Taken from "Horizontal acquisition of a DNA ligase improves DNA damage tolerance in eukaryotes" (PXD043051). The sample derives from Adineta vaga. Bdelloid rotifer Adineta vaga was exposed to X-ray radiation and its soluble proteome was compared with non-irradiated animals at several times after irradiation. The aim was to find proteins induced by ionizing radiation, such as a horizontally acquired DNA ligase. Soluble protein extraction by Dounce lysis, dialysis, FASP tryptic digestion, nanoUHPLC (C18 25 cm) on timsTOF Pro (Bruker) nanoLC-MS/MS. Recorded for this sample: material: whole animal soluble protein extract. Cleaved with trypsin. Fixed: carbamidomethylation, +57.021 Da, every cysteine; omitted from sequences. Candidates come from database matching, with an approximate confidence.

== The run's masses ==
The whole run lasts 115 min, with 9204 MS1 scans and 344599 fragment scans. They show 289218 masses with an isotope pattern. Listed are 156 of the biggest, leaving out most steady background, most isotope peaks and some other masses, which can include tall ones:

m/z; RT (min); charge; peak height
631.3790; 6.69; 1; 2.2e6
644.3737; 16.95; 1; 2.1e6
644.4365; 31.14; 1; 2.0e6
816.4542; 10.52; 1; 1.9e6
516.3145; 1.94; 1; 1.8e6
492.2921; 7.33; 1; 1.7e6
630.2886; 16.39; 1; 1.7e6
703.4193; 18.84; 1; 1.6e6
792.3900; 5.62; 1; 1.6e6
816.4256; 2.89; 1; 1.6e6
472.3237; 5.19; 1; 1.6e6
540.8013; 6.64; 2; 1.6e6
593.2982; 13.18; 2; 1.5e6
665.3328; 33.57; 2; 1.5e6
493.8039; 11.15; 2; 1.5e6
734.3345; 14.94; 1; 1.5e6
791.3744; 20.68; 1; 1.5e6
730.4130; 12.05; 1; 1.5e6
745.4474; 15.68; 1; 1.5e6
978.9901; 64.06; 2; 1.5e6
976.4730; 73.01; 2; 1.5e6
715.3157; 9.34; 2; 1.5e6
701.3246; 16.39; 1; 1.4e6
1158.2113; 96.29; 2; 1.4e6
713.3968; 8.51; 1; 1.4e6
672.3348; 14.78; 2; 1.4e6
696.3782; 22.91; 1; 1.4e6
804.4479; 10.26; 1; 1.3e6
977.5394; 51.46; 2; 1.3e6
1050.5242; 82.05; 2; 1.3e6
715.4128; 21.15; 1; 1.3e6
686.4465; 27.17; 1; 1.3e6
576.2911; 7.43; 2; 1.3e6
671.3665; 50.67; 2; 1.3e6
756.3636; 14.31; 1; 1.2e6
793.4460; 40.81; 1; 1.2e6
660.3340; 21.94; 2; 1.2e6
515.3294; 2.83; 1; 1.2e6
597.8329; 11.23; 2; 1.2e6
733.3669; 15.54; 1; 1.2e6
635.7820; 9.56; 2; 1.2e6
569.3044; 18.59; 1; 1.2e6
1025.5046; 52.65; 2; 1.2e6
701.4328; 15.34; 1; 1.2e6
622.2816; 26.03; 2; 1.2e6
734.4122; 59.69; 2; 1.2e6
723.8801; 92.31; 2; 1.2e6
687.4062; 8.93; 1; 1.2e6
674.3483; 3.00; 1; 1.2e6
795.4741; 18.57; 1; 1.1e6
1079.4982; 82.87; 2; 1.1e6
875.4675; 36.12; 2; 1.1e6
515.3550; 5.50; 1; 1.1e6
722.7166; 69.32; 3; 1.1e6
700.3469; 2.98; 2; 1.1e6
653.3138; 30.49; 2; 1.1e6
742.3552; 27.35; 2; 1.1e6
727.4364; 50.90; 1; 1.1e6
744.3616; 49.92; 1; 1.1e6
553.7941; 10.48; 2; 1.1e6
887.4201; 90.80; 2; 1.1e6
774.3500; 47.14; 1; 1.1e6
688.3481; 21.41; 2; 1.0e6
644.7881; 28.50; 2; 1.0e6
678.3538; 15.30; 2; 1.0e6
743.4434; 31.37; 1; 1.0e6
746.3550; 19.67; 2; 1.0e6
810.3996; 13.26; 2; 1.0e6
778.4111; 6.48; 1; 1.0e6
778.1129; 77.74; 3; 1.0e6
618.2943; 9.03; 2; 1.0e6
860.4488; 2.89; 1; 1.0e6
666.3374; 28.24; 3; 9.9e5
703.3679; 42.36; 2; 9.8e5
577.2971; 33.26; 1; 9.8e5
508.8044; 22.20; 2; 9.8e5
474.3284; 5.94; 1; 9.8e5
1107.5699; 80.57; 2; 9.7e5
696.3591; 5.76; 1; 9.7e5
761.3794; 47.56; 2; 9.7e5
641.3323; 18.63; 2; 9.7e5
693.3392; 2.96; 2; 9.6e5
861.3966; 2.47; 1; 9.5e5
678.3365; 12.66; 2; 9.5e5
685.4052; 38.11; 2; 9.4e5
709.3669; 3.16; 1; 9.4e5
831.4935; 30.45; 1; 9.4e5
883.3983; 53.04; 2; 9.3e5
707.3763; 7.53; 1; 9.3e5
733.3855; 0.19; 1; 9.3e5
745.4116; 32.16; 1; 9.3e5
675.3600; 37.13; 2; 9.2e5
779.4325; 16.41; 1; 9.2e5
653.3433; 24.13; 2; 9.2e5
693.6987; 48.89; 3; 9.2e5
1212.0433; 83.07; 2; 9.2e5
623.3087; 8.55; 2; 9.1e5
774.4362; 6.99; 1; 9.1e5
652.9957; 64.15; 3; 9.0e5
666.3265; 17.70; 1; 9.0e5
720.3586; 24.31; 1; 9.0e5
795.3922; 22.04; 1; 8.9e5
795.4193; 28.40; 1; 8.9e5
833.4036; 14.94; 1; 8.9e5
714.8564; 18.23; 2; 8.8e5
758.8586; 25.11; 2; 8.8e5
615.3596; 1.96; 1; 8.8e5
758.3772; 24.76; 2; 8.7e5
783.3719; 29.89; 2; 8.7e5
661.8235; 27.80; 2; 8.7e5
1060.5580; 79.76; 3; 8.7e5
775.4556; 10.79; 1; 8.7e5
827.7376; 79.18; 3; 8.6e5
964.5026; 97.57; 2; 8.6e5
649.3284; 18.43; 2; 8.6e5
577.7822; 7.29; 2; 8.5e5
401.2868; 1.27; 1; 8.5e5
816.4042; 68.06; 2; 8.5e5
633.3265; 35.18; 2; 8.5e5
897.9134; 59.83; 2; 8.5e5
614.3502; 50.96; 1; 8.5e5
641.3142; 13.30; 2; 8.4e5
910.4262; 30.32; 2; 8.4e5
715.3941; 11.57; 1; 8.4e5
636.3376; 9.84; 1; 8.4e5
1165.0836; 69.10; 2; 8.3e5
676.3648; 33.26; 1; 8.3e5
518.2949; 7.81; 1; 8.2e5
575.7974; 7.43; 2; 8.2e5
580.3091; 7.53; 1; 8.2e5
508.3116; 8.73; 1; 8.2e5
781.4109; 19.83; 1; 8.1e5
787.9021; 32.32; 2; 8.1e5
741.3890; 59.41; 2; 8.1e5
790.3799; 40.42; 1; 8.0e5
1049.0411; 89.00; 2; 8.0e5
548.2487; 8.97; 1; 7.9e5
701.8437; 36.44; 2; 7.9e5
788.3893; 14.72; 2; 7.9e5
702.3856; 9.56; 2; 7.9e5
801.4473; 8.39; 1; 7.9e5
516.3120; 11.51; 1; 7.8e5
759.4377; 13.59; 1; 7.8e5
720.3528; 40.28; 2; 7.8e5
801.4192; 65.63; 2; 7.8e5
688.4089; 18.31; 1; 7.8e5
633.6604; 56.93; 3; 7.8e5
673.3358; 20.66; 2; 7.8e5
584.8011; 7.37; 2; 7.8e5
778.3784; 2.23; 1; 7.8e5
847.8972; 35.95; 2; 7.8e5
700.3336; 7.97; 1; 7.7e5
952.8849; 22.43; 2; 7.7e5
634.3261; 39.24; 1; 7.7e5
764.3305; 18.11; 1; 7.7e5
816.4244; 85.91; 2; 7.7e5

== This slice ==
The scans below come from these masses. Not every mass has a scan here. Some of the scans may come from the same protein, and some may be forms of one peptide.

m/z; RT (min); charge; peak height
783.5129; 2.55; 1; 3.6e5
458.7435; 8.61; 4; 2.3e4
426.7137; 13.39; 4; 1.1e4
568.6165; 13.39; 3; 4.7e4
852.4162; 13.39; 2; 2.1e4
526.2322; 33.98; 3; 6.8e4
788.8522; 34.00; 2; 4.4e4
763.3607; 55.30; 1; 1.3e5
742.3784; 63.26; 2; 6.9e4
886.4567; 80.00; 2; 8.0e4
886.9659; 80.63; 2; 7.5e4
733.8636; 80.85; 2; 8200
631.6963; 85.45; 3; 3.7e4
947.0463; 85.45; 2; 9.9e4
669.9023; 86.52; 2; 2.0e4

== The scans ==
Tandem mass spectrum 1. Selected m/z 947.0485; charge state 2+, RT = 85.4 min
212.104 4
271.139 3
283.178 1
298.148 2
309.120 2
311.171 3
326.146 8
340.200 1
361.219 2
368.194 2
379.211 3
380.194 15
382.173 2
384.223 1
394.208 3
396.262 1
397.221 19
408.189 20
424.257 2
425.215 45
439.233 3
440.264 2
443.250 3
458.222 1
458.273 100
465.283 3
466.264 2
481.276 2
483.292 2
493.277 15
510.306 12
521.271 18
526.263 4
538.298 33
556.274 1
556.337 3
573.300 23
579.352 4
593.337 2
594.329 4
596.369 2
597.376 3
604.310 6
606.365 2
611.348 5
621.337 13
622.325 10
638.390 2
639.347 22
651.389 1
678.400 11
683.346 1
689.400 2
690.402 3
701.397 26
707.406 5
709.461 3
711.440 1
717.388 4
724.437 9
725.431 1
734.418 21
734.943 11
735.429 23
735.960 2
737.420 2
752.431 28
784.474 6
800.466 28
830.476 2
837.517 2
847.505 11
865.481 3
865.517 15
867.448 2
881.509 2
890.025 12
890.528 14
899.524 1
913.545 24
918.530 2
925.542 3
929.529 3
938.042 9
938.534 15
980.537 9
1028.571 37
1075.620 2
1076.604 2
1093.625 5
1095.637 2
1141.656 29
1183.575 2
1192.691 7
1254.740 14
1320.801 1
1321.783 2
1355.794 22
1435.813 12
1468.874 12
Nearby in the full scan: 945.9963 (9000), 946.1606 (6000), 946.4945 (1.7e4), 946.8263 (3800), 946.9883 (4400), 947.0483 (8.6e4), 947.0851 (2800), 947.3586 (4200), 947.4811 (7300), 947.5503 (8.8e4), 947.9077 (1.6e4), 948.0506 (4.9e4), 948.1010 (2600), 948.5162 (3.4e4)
Top hit: GGPNVITLLDIVKDPVSR [very strong, 99%]
From: non-specific serine/threonine protein kinase (EDS130_LOCUS15796, A0A814I5R6, Adineta ricciae)
Annotation:
- 458.273: y4
- 425.215: b5
- 1028.571: y9
- 538.298: b6
- 1141.656: y10
- 800.466: y7
- 752.431: b8
- 701.397: y6
- 913.545: y8
- 573.300: y5
- 1355.794: y12
- 639.347: b7
- 734.418: b8-H2O
- 408.189: b5-NH3
- 397.221: a5
- 521.271: b6-NH3
- 938.534: precursor-NH3++
- 865.517: b9
- 890.528: y16++ isotope
- 1254.740: y11
- 621.337: b7-H2O
- 510.306: a6
- 1468.874: y13
- 1435.813: b14
- 890.025: y16++
- 847.505: b9-H2O
- 734.943: y13++
- 678.400: y12++
- 622.325: b7-NH3
- 980.537: b10
- 938.042: precursor-H2O++
- 724.437: a8
- 326.146: b4
- 1192.691: b12
- 784.474: y14++
- 1093.625: b11
- 611.348: a7
- 212.104: b3
- 443.250: TLLD internal
- 311.171: PNV internal
- 638.390: PNVITL internal
- 298.148: a4
- 368.194: GPNV internal
- 1076.604: b11-NH3
- 918.530: y17++
- 1075.620: b11-H2O
- 309.120: b4-NH3
- 361.219: y3
- 837.517: a9
- 440.264: y4-H2O
- 881.509: y16-NH3++
- 424.257: PNVI internal
- 1320.801: b13
- 556.274: y5-NH3

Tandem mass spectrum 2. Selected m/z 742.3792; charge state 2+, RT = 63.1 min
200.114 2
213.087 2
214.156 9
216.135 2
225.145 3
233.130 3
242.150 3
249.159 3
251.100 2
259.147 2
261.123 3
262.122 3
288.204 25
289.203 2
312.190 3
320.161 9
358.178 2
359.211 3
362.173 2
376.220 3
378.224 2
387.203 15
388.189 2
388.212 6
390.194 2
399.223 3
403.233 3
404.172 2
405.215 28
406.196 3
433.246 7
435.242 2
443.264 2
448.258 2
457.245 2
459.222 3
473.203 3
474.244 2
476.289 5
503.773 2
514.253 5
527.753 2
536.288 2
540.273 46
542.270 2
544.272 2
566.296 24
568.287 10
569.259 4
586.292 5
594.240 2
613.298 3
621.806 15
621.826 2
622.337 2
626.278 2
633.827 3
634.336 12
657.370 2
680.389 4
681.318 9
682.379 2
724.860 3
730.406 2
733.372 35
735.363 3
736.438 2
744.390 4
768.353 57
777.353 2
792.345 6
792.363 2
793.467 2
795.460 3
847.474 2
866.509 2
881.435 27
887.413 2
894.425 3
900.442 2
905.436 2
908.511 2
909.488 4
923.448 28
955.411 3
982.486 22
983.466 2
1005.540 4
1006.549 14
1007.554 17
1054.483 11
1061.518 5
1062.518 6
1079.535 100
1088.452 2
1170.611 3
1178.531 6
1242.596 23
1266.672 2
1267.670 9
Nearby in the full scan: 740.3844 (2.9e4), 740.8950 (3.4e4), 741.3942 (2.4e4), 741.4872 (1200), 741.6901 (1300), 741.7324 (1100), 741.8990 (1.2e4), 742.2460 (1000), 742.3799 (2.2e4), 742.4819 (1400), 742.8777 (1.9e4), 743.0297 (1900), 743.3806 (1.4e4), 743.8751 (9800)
Top hit: QLYPTLSDYDIR [very strong, 99%]
From: non-specific serine/threonine protein kinase (EDS130_LOCUS15796, A0A814I5R6, Adineta ricciae)
Annotation:
- 1079.535: y9
- 768.353: y6
- 540.273: y9++
- 733.372: precursor-H2O++
- 405.215: b3
- 881.435: y7
- 288.204: y2
- 566.296: y4
- 1242.596: y10
- 982.486: y8
- 621.806: y10++
- 387.203: b3-H2O
- 681.318: y5
- 214.156: a2
- 1062.518: y9-NH3
- 1178.531: b10-H2O
- 1061.518: y9-H2O
- 586.292: b5-NH3
- 514.253: PTLSD internal
- 233.130: YP-CO internal
- 312.190: PTL internal
- 242.150: b2
- 403.233: y3
- 399.223: PTLS internal
- 261.123: YP internal
- 613.298: y10-NH3++
- 362.173: YPT internal
- 388.189: b3-NH3
- 900.442: b8-H2O

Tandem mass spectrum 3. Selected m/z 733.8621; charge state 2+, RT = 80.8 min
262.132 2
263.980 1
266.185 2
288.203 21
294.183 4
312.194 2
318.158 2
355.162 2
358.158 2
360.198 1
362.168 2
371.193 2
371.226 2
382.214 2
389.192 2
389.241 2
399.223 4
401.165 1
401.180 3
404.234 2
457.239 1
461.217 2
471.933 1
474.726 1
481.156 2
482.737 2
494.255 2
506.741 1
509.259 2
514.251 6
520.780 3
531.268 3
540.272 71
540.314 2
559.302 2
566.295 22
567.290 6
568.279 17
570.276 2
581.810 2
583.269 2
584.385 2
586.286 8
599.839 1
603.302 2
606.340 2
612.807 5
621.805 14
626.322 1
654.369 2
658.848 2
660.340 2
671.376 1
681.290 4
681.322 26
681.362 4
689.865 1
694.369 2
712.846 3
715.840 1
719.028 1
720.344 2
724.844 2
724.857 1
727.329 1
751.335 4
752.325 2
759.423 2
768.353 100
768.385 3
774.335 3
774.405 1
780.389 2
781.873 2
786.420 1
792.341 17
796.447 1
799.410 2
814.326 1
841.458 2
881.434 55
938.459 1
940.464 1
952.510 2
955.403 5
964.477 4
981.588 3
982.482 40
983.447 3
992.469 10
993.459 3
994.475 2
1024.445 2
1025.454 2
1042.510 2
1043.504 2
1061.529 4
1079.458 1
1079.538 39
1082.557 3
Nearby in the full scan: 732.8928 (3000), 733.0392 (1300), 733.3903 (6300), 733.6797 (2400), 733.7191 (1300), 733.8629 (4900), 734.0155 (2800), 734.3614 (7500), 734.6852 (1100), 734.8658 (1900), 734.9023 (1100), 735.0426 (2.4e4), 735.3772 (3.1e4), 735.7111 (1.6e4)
Compared with scan 2, this peptide measures about 17.03 Da lighter. The peaks in common include that scan's y4, y5, y6, y7, y8, y9, y9++ and y10++.
Top hit: (-17.03)-QLYPTLSDYDIR [very strong, 99%]
From: non-specific serine/threonine protein kinase (EDS130_LOCUS15796, A0A814I5R6, Adineta ricciae)
Annotation:
- 768.353: y6
- 540.272: y9++
- 881.434: y7
- 982.482: y8
- 1079.538: y9
- 681.322: y5
- 566.295: y4
- 288.203: y2
- 568.279: b5-H2O
- 621.805: y10++
- 586.286: b5
- 514.251: PTLSD internal
- 681.362: b6-H2O
- 399.223: PTLS internal
- 964.477: y8-H2O
- 1061.529: y9-H2O
- 294.183: PTL-H2O internal
- 531.268: y9-H2O++
- 312.194: PTL internal
- 482.737: y8-H2O++
- 481.156: SDYD internal
- 724.857: precursor-H2O++

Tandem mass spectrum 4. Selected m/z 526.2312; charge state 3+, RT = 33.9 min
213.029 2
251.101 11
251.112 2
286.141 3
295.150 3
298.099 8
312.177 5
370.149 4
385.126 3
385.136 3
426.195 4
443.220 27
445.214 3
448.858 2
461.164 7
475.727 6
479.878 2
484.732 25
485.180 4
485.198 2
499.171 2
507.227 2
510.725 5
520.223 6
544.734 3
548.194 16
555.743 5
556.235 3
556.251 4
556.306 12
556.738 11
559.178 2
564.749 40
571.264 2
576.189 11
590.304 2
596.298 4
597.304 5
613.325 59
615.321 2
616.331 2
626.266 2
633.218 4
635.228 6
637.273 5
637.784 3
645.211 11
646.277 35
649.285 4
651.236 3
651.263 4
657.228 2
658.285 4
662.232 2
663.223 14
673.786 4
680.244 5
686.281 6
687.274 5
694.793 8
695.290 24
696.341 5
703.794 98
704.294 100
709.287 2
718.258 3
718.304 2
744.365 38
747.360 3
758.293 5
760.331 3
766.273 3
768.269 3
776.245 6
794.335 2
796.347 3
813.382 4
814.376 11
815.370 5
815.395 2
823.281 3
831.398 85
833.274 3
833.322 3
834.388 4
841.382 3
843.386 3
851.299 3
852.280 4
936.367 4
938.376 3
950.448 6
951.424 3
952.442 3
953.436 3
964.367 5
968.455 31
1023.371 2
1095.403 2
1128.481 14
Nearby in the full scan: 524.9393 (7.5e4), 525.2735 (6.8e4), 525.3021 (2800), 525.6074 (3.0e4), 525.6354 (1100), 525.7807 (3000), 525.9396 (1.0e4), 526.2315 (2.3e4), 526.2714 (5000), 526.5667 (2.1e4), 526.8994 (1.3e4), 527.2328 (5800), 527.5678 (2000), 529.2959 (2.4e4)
Top hit: GLDYCHSMGIMHR [very strong, 99%]
From: non-specific serine/threonine protein kinase (EDS130_LOCUS15796, A0A814I5R6, Adineta ricciae)
Annotation:
- 704.294: y11++ isotope
- 703.794: y11++
- 831.398: y7
- 613.325: y5
- 564.749: y9++
- 744.365: y6
- 646.277: y10++
- 968.455: y8
- 443.220: y3
- 484.732: y8++
- 548.194: YCHS internal
- 1128.481: y9
- 556.306: y4
- 814.376: y7-NH3
- 576.189: DYCH internal
- 298.099: CH internal
- 694.793: y11-H2O++
- 461.164: YCH internal
- 520.223: precursor-H2O+++
- 475.727: y8-H2O++
- 950.448: y8-H2O
- 637.273: y10-H2O++
- 555.743: y9-H2O++
- 312.177: y2
- 964.367: b8
- 936.367: a8
- 813.382: y7-H2O
- 426.195: y3-NH3
- 596.298: y5-NH3
- 556.235: y9-NH3++
- 833.322: b7
- 286.141: b3
- 295.150: y2-NH3
- 951.424: y8-NH3
- 760.331: y12++
- 507.227: y12+++

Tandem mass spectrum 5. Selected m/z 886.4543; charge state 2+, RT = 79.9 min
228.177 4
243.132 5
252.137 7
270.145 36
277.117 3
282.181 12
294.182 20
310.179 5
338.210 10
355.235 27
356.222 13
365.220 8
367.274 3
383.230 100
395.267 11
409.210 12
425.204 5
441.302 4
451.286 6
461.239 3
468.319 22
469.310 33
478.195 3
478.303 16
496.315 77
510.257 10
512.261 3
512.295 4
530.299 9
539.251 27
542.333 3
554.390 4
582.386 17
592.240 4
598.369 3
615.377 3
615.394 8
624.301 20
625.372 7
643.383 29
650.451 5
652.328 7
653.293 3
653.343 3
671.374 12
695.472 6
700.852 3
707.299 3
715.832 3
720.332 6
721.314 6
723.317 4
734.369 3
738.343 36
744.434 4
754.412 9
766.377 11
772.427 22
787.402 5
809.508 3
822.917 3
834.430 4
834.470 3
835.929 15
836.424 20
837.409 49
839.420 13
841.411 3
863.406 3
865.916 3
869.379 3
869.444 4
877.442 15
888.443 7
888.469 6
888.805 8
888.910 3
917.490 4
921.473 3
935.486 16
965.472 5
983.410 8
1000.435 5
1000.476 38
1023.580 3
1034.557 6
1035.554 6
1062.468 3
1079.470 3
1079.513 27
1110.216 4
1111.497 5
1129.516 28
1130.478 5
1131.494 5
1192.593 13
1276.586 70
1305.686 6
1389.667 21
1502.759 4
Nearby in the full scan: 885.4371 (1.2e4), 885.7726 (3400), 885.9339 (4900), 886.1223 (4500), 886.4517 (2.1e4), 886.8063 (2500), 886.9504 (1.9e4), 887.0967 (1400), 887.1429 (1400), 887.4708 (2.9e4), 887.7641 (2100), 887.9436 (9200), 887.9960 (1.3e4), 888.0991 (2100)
Top hit: TPALIFEYVNNTDFK [very strong, 99%]
From: non-specific serine/threonine protein kinase (EDS130_LOCUS15796, A0A814I5R6, Adineta ricciae)
Annotation:
- 383.230: b4
- 496.315: b5
- 1276.586: y10
- 837.409: y7
- 1000.476: y8
- 270.145: b3
- 738.343: y6
- 643.383: b6
- 1129.516: y9
- 355.235: a4
- 539.251: FEYV internal
- 772.427: b7
- 468.319: a5
- 1389.667: y11
- 836.424: y14++ isotope
- 624.301: y5
- 294.182: y2
- 478.303: b5-H2O
- 935.486: b8
- 835.929: y14++
- 877.442: precursor-H2O++
- 282.181: PAL internal
- 671.374: PALIFE internal
- 409.210: y3
- 395.267: PALI internal
- 510.257: y4
- 754.412: b7-H2O
- 365.220: b4-H2O
- 252.137: b3-H2O
- 625.372: b6-H2O
- 1035.554: b9 isotope
- 721.314: y6-NH3
- 1034.557: b9
- 720.332: y6-H2O
- 787.402: y13++
- 744.434: a7
- 1502.759: y12
- 542.333: PALIF internal
- 478.195: NTDF internal
- 277.117: FE internal

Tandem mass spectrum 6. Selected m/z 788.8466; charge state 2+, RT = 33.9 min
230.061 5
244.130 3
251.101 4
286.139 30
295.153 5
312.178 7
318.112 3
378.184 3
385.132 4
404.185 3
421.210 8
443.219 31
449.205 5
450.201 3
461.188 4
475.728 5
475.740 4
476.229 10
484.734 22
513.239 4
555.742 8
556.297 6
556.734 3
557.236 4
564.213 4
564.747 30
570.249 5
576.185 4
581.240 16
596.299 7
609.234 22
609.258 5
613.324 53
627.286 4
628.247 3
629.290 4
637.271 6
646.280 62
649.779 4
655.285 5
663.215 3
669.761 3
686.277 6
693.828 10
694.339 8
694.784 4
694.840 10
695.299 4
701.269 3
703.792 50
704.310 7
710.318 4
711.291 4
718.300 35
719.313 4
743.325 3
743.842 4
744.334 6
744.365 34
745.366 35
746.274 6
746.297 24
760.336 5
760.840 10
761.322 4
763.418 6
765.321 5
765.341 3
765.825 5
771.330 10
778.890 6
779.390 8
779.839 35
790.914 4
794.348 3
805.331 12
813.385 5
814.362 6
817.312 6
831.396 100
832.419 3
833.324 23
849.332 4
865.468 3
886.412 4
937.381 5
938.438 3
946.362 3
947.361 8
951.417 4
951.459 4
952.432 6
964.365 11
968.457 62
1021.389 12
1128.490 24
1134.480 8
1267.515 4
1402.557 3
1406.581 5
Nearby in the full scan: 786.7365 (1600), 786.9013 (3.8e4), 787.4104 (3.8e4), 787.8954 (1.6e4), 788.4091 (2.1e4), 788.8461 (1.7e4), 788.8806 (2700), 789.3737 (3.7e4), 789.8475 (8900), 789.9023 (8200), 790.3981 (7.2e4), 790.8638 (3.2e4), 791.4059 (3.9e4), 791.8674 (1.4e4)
Same neutral mass as scan 4, in a different charge state and at about the same time. The peaks in common include that scan's y7, y8, y8++, y9, y9++, y10++, y11++ and y12++.
Top hit: GLDYCHSMGIMHR [very strong, 99%]
From: non-specific serine/threonine protein kinase (EDS130_LOCUS15796, A0A814I5R6, Adineta ricciae)
Annotation:
- 831.396: y7
- 968.457: y8
- 646.280: y10++
- 613.324: y5
- 703.792: y11++
- 779.839: precursor-H2O++
- 718.300: a6
- 744.365: y6
- 443.219: y3
- 286.139: b3
- 564.747: y9++
- 1128.490: y9
- 746.297: b6
- 833.324: b7
- 484.734: y8++
- 609.234: b5
- 581.240: a5
- 805.331: a7
- 1021.389: b9
- 964.365: b8
- 760.840: y12++ isotope
- 421.210: a4
- 555.742: y9-H2O++
- 1134.480: b10
- 596.299: y5-NH3
- 312.178: y2
- 556.297: y4
- 814.362: y7-NH3
- 637.271: y10-H2O++
- 295.153: y2-NH3
- 760.336: y12++
- 475.728: y8-H2O++
- 813.385: y7-H2O
- 449.205: b4
- 1406.581: y11
- 385.132: CHS internal
- 576.185: DYCH internal
- 694.784: y11-H2O++
- 946.362: b8-H2O
- 1402.557: b12

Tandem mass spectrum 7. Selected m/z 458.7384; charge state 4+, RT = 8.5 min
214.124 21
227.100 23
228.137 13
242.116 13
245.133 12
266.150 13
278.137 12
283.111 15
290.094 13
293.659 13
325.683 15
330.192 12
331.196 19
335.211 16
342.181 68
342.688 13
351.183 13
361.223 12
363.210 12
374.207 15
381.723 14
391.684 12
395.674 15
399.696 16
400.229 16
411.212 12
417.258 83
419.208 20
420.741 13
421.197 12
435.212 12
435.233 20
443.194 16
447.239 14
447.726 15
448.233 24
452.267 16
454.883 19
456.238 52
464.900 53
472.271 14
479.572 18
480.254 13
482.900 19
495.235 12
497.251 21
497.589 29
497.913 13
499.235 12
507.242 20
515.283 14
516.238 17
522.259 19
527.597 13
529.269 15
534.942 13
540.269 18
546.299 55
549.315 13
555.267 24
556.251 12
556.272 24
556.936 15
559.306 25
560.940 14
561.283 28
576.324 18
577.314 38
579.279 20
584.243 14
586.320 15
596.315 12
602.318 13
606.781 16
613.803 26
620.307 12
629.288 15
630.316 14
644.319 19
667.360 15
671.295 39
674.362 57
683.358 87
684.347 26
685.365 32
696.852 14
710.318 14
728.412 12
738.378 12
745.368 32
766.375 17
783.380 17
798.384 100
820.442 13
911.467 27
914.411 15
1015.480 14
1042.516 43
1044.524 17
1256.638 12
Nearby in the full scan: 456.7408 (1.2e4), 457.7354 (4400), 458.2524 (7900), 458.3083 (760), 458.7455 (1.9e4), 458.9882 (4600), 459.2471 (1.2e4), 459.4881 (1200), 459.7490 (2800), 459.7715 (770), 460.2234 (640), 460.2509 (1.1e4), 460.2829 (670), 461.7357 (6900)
Top hit: DVKPHNVMIDHENRK [very strong, 99%]
From: non-specific serine/threonine protein kinase (EDS130_LOCUS15796, A0A814I5R6, Adineta ricciae)
Annotation:
- 798.384: y6
- 683.358: y5
- 417.258: y3
- 342.181: y5++
- 546.299: y4
- 464.900: y11+++
- 456.238: y7++
- 1042.516: y8
- 577.314: b5
- 745.368: y12++
- 497.589: y12+++ isotope
- 911.467: y7
- 559.306: b5-H2O
- 448.233: PHNV internal
- 497.251: y12+++
- 419.208: y10+++
- 399.696: y6++
- 400.229: y3-NH3
- 529.269: y4-NH3
- 447.726: y7-NH3++
- 696.852: y11++
- 447.239: y7-H2O++
- 549.315: a5

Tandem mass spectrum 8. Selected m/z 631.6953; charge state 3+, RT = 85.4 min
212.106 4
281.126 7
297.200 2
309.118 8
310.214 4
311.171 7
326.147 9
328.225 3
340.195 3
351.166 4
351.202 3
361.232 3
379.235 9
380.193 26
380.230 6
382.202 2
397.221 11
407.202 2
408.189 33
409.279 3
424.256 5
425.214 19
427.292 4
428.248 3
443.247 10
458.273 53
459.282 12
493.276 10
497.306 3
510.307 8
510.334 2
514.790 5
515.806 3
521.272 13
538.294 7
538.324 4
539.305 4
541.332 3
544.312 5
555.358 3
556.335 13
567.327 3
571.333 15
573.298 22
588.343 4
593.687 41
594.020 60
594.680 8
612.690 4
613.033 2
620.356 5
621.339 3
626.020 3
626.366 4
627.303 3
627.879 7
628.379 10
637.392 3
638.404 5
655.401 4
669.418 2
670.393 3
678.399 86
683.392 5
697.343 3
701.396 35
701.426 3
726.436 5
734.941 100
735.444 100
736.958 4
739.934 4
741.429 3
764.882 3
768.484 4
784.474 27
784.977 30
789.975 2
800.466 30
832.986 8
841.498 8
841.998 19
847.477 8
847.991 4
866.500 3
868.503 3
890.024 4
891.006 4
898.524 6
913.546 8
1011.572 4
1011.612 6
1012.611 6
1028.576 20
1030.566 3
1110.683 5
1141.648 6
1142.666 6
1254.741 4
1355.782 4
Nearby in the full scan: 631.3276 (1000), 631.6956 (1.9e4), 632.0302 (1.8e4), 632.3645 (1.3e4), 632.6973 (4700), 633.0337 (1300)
Same neutral mass as scan 1, at another charge and at about the same time. Shared peaks include scan 1's y9, y10, y11, y12, y12++, y13++, y14++ and y16++.
Top hit: GGPNVITLLDIVKDPVSR [very strong, 99%]
From: non-specific serine/threonine protein kinase (EDS130_LOCUS15796, A0A814I5R6, Adineta ricciae)
Annotation:
- 734.941: y13++
- 735.444: y13++ isotope
- 678.399: y12++
- 594.020: y16+++ isotope
- 458.273: y4
- 593.687: y16+++
- 701.396: y6
- 408.189: b5-NH3
- 784.977: y14++ isotope
- 800.466: y7
- 784.474: y14++
- 573.298: y5
- 1028.576: y9
- 425.214: b5
- 571.333: y10++
- 521.272: b6-NH3
- 397.221: a5
- 628.379: y11++ isotope
- 443.247: TLLD internal
- 326.147: b4
- 309.118: b4-NH3
- 832.986: y15-NH3++
- 841.498: y15++
- 913.546: y8
- 510.307: a6
- 311.171: PNV internal
- 627.879: y11++
- 538.294: b6
- 1141.648: y10
- 424.256: PNVI internal
- 514.790: y9++
- 683.392: y6-H2O
- 726.436: y13-NH3++
- 612.690: y17+++
- 1254.741: y11
- 310.214: ITL-H2O internal
- 212.106: b3
- 427.292: VITL internal
- 1355.782: y12
- 890.024: y16++
- 626.020: precursor-NH3+++
- 351.202: y6++
- 621.339: b7-H2O
- 428.248: NVIT internal
- 328.225: ITL internal
- 407.202: b5-H2O

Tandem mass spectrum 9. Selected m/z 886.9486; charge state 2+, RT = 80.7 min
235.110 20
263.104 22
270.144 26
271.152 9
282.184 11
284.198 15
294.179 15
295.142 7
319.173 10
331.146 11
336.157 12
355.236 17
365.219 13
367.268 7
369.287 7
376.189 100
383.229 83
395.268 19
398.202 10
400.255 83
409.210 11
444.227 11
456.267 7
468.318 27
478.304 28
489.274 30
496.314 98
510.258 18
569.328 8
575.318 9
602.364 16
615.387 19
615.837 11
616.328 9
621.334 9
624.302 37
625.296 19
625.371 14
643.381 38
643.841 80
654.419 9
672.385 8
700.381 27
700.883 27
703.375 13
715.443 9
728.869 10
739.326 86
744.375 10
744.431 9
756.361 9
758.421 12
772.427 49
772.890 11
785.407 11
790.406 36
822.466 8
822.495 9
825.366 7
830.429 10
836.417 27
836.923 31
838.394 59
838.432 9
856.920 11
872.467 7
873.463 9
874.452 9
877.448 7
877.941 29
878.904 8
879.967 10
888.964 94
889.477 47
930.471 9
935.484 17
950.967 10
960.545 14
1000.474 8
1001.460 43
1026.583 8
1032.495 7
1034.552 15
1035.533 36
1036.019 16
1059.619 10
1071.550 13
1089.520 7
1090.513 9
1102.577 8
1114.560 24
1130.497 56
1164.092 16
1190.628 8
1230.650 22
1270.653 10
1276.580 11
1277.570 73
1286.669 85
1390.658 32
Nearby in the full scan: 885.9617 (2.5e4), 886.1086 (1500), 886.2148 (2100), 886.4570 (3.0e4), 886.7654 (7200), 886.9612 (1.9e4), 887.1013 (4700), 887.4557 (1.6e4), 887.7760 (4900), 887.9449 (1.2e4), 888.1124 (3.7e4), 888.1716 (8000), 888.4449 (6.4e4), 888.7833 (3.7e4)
Against scan 5, the neutral mass is about 0.99 Da heavier. Recurring here: that scan's b6, b7, b8, b9, y2, y3, y4 and y5. Shifted by that mass: scan 5's y6 to 739.326, y7 to 838.394, y8 to 1001.460, y9 to 1130.497, y10 to 1277.570.
Top hit: TPALIFEYVN(+0.98)NTDFK [strong, 95%]
From: non-specific serine/threonine protein kinase (EDS130_LOCUS15796, A0A814I5R6, Adineta ricciae)
Annotation:
- 496.314: b5
- 739.326: y6
- 383.229: b4
- 1277.570: y10
- 838.394: y7
- 1130.497: y9
- 772.427: b7
- 1001.460: y8
- 643.381: b6
- 624.302: y5
- 1390.658: y11
- 836.923: y14++ isotope
- 877.941: precursor-H2O++
- 478.304: b5-H2O
- 836.417: y14++
- 468.318: a5
- 270.144: b3
- 615.387: a6
- 395.268: PALI internal
- 510.258: y4
- 355.236: a4
- 935.484: b8
- 294.179: y2
- 1034.552: b9
- 625.371: b6-H2O
- 365.219: b4-H2O
- 282.184: PAL internal
- 409.210: y3
- 744.431: a7

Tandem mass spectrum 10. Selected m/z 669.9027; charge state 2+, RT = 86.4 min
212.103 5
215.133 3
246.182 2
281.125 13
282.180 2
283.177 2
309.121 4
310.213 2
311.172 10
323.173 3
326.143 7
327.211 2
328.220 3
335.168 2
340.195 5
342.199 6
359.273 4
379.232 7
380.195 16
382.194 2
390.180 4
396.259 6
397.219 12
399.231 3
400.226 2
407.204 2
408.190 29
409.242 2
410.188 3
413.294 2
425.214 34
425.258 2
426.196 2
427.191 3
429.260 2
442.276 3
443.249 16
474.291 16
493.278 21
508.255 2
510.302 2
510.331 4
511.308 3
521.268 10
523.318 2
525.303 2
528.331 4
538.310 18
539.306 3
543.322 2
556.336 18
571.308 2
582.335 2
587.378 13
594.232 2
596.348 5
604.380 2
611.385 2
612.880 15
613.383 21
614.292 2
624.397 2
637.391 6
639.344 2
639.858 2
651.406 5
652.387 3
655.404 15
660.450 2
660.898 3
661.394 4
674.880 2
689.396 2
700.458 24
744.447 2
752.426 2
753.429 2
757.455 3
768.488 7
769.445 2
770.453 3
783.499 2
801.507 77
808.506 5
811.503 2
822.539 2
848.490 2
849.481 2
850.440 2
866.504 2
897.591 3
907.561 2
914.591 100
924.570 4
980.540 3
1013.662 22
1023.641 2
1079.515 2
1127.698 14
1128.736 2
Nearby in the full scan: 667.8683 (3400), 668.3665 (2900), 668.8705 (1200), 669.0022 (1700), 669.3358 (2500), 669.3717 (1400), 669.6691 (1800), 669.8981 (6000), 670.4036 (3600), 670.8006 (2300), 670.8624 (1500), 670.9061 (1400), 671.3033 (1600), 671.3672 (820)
Compared with scan 8, the neutral mass is about 554.27 Da lighter. Shared peaks include that scan's b3, b4 and b5. Moved by the same mass, divided by the ion's charge: scan 8's y9 to 474.291 (y4 here), y10 to 587.378 (y5 here), y11 to 700.458 (y6 here), y12 to 801.507 (y7 here), y16++ to 612.880 (y11++ here).
Top hit: GGPNVITLLDIVK [very strong, 99%]
From: non-specific serine/threonine protein kinase (EDS130_LOCUS15796, A0A814I5R6, Adineta ricciae)
Annotation:
- 914.591: y8
- 801.507: y7
- 425.214: b5
- 408.190: b5-NH3
- 700.458: y6
- 1013.662: y9
- 613.383: y11++ isotope
- 474.291: y4
- 443.249: TLLD internal
- 612.880: y11++
- 1127.698: y10
- 587.378: y5
- 397.219: a5
- 311.172: PNV internal
- 521.268: b6-NH3
- 326.143: b4
- 342.199: LLD internal
- 212.103: b3
- 661.394: precursor-NH3++
- 309.121: b4-NH3
- 328.220: ITL internal
- 980.540: b10
- 660.898: precursor-H2O++
- 639.344: b7
- 783.499: y7-H2O
- 407.204: b5-H2O
- 848.490: b9-NH3
- 525.303: PNVIT internal
- 310.213: ITL-H2O internal
- 752.426: b8
- 246.182: y2

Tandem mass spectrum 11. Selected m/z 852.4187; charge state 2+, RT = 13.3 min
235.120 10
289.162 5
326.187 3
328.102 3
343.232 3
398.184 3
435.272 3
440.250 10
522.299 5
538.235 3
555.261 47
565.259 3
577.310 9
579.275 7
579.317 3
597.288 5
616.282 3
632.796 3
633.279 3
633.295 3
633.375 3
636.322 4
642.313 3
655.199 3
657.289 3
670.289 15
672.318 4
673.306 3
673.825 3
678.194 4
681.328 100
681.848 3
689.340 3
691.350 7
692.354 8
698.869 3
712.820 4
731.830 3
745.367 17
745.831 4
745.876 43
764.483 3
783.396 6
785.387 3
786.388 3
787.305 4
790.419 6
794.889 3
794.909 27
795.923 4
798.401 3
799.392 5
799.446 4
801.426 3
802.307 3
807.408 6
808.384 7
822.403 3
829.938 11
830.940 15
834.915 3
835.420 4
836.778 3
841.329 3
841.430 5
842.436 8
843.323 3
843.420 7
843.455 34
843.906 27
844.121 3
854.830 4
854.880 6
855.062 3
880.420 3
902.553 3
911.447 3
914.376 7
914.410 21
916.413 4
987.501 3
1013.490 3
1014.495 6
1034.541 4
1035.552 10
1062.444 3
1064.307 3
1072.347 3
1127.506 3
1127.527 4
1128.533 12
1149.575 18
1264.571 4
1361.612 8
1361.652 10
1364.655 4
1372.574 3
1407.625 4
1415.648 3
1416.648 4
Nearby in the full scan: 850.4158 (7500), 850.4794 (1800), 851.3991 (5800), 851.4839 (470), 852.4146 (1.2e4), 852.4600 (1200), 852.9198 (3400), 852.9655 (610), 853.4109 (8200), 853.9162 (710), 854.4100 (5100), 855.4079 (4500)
Relative to scan 7, the neutral mass is about 128.10 Da lighter. Shared peaks include scan 7's b5. Shifted by that mass, divided by the ion's charge: that scan's y3 to 289.162 (y2 here), y5 to 555.261 (y4 here), y6 to 670.289 (y5 here), y8 to 914.410 (y7 here), y11++ to 632.796 (y10++ here).
Top hit: DVKPHNVMIDHENR [very strong, 99%]
From: non-specific serine/threonine protein kinase (EDS130_LOCUS15796, A0A814I5R6, Adineta ricciae)
Annotation:
- 681.328: y11++
- 555.261: y4
- 794.909: y13++
- 843.906: precursor-NH3++
- 914.410: y7
- 1149.575: b10
- 745.367: y12++
- 670.289: y5
- 235.120: PH internal
- 1361.652: y11
- 440.250: b4
- 577.310: b5
- 692.354: PHNVMI internal
- 691.350: b6
- 843.420: precursor-H2O++
- 579.275: PHNVM internal
- 790.419: b7
- 289.162: y2
- 672.318: y11-H2O++
- 1034.541: b9
- 1264.571: y10
- 1416.648: b12 isotope
- 1127.527: y9
- 1013.490: y8
- 786.388: y13-NH3++
- 633.295: y10++ isotope
- 632.796: y10++
- 1415.648: b12
- 538.235: y4-NH3

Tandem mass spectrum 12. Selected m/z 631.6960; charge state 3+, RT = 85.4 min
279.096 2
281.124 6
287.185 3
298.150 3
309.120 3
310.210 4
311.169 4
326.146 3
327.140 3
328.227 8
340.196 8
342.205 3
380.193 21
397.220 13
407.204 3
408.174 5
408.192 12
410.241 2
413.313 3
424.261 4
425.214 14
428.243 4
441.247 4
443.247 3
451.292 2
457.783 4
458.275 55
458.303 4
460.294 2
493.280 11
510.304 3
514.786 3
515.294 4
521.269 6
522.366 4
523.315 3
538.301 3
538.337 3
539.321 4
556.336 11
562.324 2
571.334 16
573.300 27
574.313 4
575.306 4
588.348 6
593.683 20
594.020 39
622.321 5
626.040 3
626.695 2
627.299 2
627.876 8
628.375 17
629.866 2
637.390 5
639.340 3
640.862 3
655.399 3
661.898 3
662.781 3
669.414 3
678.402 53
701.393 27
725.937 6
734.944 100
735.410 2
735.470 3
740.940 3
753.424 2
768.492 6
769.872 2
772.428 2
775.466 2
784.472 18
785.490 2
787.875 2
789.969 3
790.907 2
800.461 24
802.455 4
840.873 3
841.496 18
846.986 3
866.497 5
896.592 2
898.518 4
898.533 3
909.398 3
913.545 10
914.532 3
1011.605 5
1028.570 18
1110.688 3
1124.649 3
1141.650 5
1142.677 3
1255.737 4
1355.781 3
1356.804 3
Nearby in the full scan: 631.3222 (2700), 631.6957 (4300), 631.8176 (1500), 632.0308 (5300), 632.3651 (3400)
Same precursor as scan 8 and at about the same time. The peaks in common include scan 8's y10++, y11++, y12, y12++, y13++, y14++, y15++ and y16+++.
Top hit: GGPNVITLLDIVKDPVSR [very strong, 99%]
From: non-specific serine/threonine protein kinase (EDS130_LOCUS15796, A0A814I5R6, Adineta ricciae)
Annotation:
- 734.944: y13++
- 458.275: y4
- 678.402: y12++
- 594.020: y16+++ isotope
- 573.300: y5
- 701.393: y6
- 800.461: y7
- 593.683: y16+++
- 784.472: y14++
- 1028.570: y9
- 841.496: y15++
- 571.334: y10++
- 425.214: b5
- 397.220: a5
- 408.192: b5-NH3
- 913.545: y8
- 627.876: y11++
- 521.269: b6-NH3
- 725.937: y13-H2O++
- 622.321: b7-NH3
- 1141.650: y10
- 441.247: y4-NH3
- 311.169: PNV internal
- 298.150: a4
- 309.120: b4-NH3
- 407.204: b5-H2O
- 1124.649: y10-NH3
- 326.146: b4
- 510.304: a6
- 639.340: b7
- 443.247: TLLD internal
- 514.786: y9++
- 538.301: b6
- 342.205: LLD internal
- 1355.781: y12
- 735.410: b8-NH3
- 562.324: y10-H2O++
- 775.466: y14-H2O++

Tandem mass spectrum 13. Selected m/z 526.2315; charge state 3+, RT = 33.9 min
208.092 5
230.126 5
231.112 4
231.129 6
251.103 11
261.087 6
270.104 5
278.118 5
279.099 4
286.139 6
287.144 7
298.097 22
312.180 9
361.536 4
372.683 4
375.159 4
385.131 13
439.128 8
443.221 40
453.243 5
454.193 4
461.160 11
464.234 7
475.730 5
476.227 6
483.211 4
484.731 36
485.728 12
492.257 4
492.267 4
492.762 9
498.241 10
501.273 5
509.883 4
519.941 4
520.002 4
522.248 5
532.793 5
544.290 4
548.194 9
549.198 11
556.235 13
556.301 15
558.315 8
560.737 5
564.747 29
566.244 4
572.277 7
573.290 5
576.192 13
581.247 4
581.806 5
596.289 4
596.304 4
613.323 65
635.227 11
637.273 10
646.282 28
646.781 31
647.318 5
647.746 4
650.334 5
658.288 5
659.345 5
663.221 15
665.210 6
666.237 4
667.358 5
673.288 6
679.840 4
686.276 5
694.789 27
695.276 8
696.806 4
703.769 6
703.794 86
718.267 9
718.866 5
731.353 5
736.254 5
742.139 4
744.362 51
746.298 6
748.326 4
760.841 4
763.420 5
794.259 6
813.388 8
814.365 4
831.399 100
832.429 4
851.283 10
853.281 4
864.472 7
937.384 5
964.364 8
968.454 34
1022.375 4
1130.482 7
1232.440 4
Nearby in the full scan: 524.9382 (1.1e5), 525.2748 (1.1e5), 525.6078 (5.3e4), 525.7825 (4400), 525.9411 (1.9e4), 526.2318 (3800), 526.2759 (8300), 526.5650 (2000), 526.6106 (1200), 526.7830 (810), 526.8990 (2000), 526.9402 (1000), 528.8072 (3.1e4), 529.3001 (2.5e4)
The same precursor as scan 4 and at about the same time. The peaks in common include scan 4's y5, y6, y7, y8, y8++, y9++, y10++ and y11++.
Top hit: GLDYCHSMGIMHR [very strong, 99%]
From: non-specific serine/threonine protein kinase (EDS130_LOCUS15796, A0A814I5R6, Adineta ricciae)
Annotation:
- 831.399: y7
- 703.794: y11++
- 613.323: y5
- 744.362: y6
- 443.221: y3
- 484.731: y8++
- 968.454: y8
- 646.781: y10++ isotope
- 564.747: y9++
- 646.282: y10++
- 694.789: y11-H2O++
- 298.097: CH internal
- 556.301: y4
- 385.131: CHS internal
- 556.235: y9-NH3++
- 251.103: DY-CO internal
- 461.160: YCH internal
- 637.273: y10-H2O++
- 312.180: y2
- 548.194: YCHS internal
- 695.276: y11-NH3++
- 439.128: DYC internal
- 964.364: b8
- 813.388: y7-H2O
- 286.139: b3
- 746.298: b6
- 270.104: CH-CO internal
- 475.730: y8-H2O++
- 596.304: y5-NH3
- 372.683: y6++
- 814.365: y7-NH3
- 279.099: DY internal

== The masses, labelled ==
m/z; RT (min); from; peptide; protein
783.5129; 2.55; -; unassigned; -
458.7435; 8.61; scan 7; DVKPHNVMIDHENRK; non-specific serine/threonine protein kinase (A0A814I5R6)
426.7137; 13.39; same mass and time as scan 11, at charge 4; DVKPHNVMIDHENR; non-specific serine/threonine protein kinase (A0A814I5R6)
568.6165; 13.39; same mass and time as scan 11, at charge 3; DVKPHNVMIDHENR; non-specific serine/threonine protein kinase (A0A814I5R6)
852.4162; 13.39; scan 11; DVKPHNVMIDHENR; non-specific serine/threonine protein kinase (A0A814I5R6)
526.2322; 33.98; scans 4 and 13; GLDYCHSMGIMHR; non-specific serine/threonine protein kinase (A0A814I5R6)
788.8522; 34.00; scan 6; GLDYCHSMGIMHR; non-specific serine/threonine protein kinase (A0A814I5R6)
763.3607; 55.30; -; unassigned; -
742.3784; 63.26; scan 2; QLYPTLSDYDIR; non-specific serine/threonine protein kinase (A0A814I5R6)
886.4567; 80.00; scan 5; TPALIFEYVNNTDFK; non-specific serine/threonine protein kinase (A0A814I5R6)
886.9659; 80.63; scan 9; TPALIFEYVN(+0.98)NTDFK; non-specific serine/threonine protein kinase (A0A814I5R6)
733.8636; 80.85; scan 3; (-17.03)-QLYPTLSDYDIR; non-specific serine/threonine protein kinase (A0A814I5R6)
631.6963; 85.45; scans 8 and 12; GGPNVITLLDIVKDPVSR; non-specific serine/threonine protein kinase (A0A814I5R6)
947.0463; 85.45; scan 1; GGPNVITLLDIVKDPVSR; non-specific serine/threonine protein kinase (A0A814I5R6)
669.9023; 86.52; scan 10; GGPNVITLLDIVK; non-specific serine/threonine protein kinase (A0A814I5R6)

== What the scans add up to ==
- Scans 1, 2, 3, 4, 5, 6, 7, 8, 9, 10, 11, 12 and 13: 7 peptides of non-specific serine/threonine protein kinase (EDS130_LOCUS15796, A0A814I5R6, Adineta ricciae). These scans cover residues 152-196 and 205-232 of its 430 residues.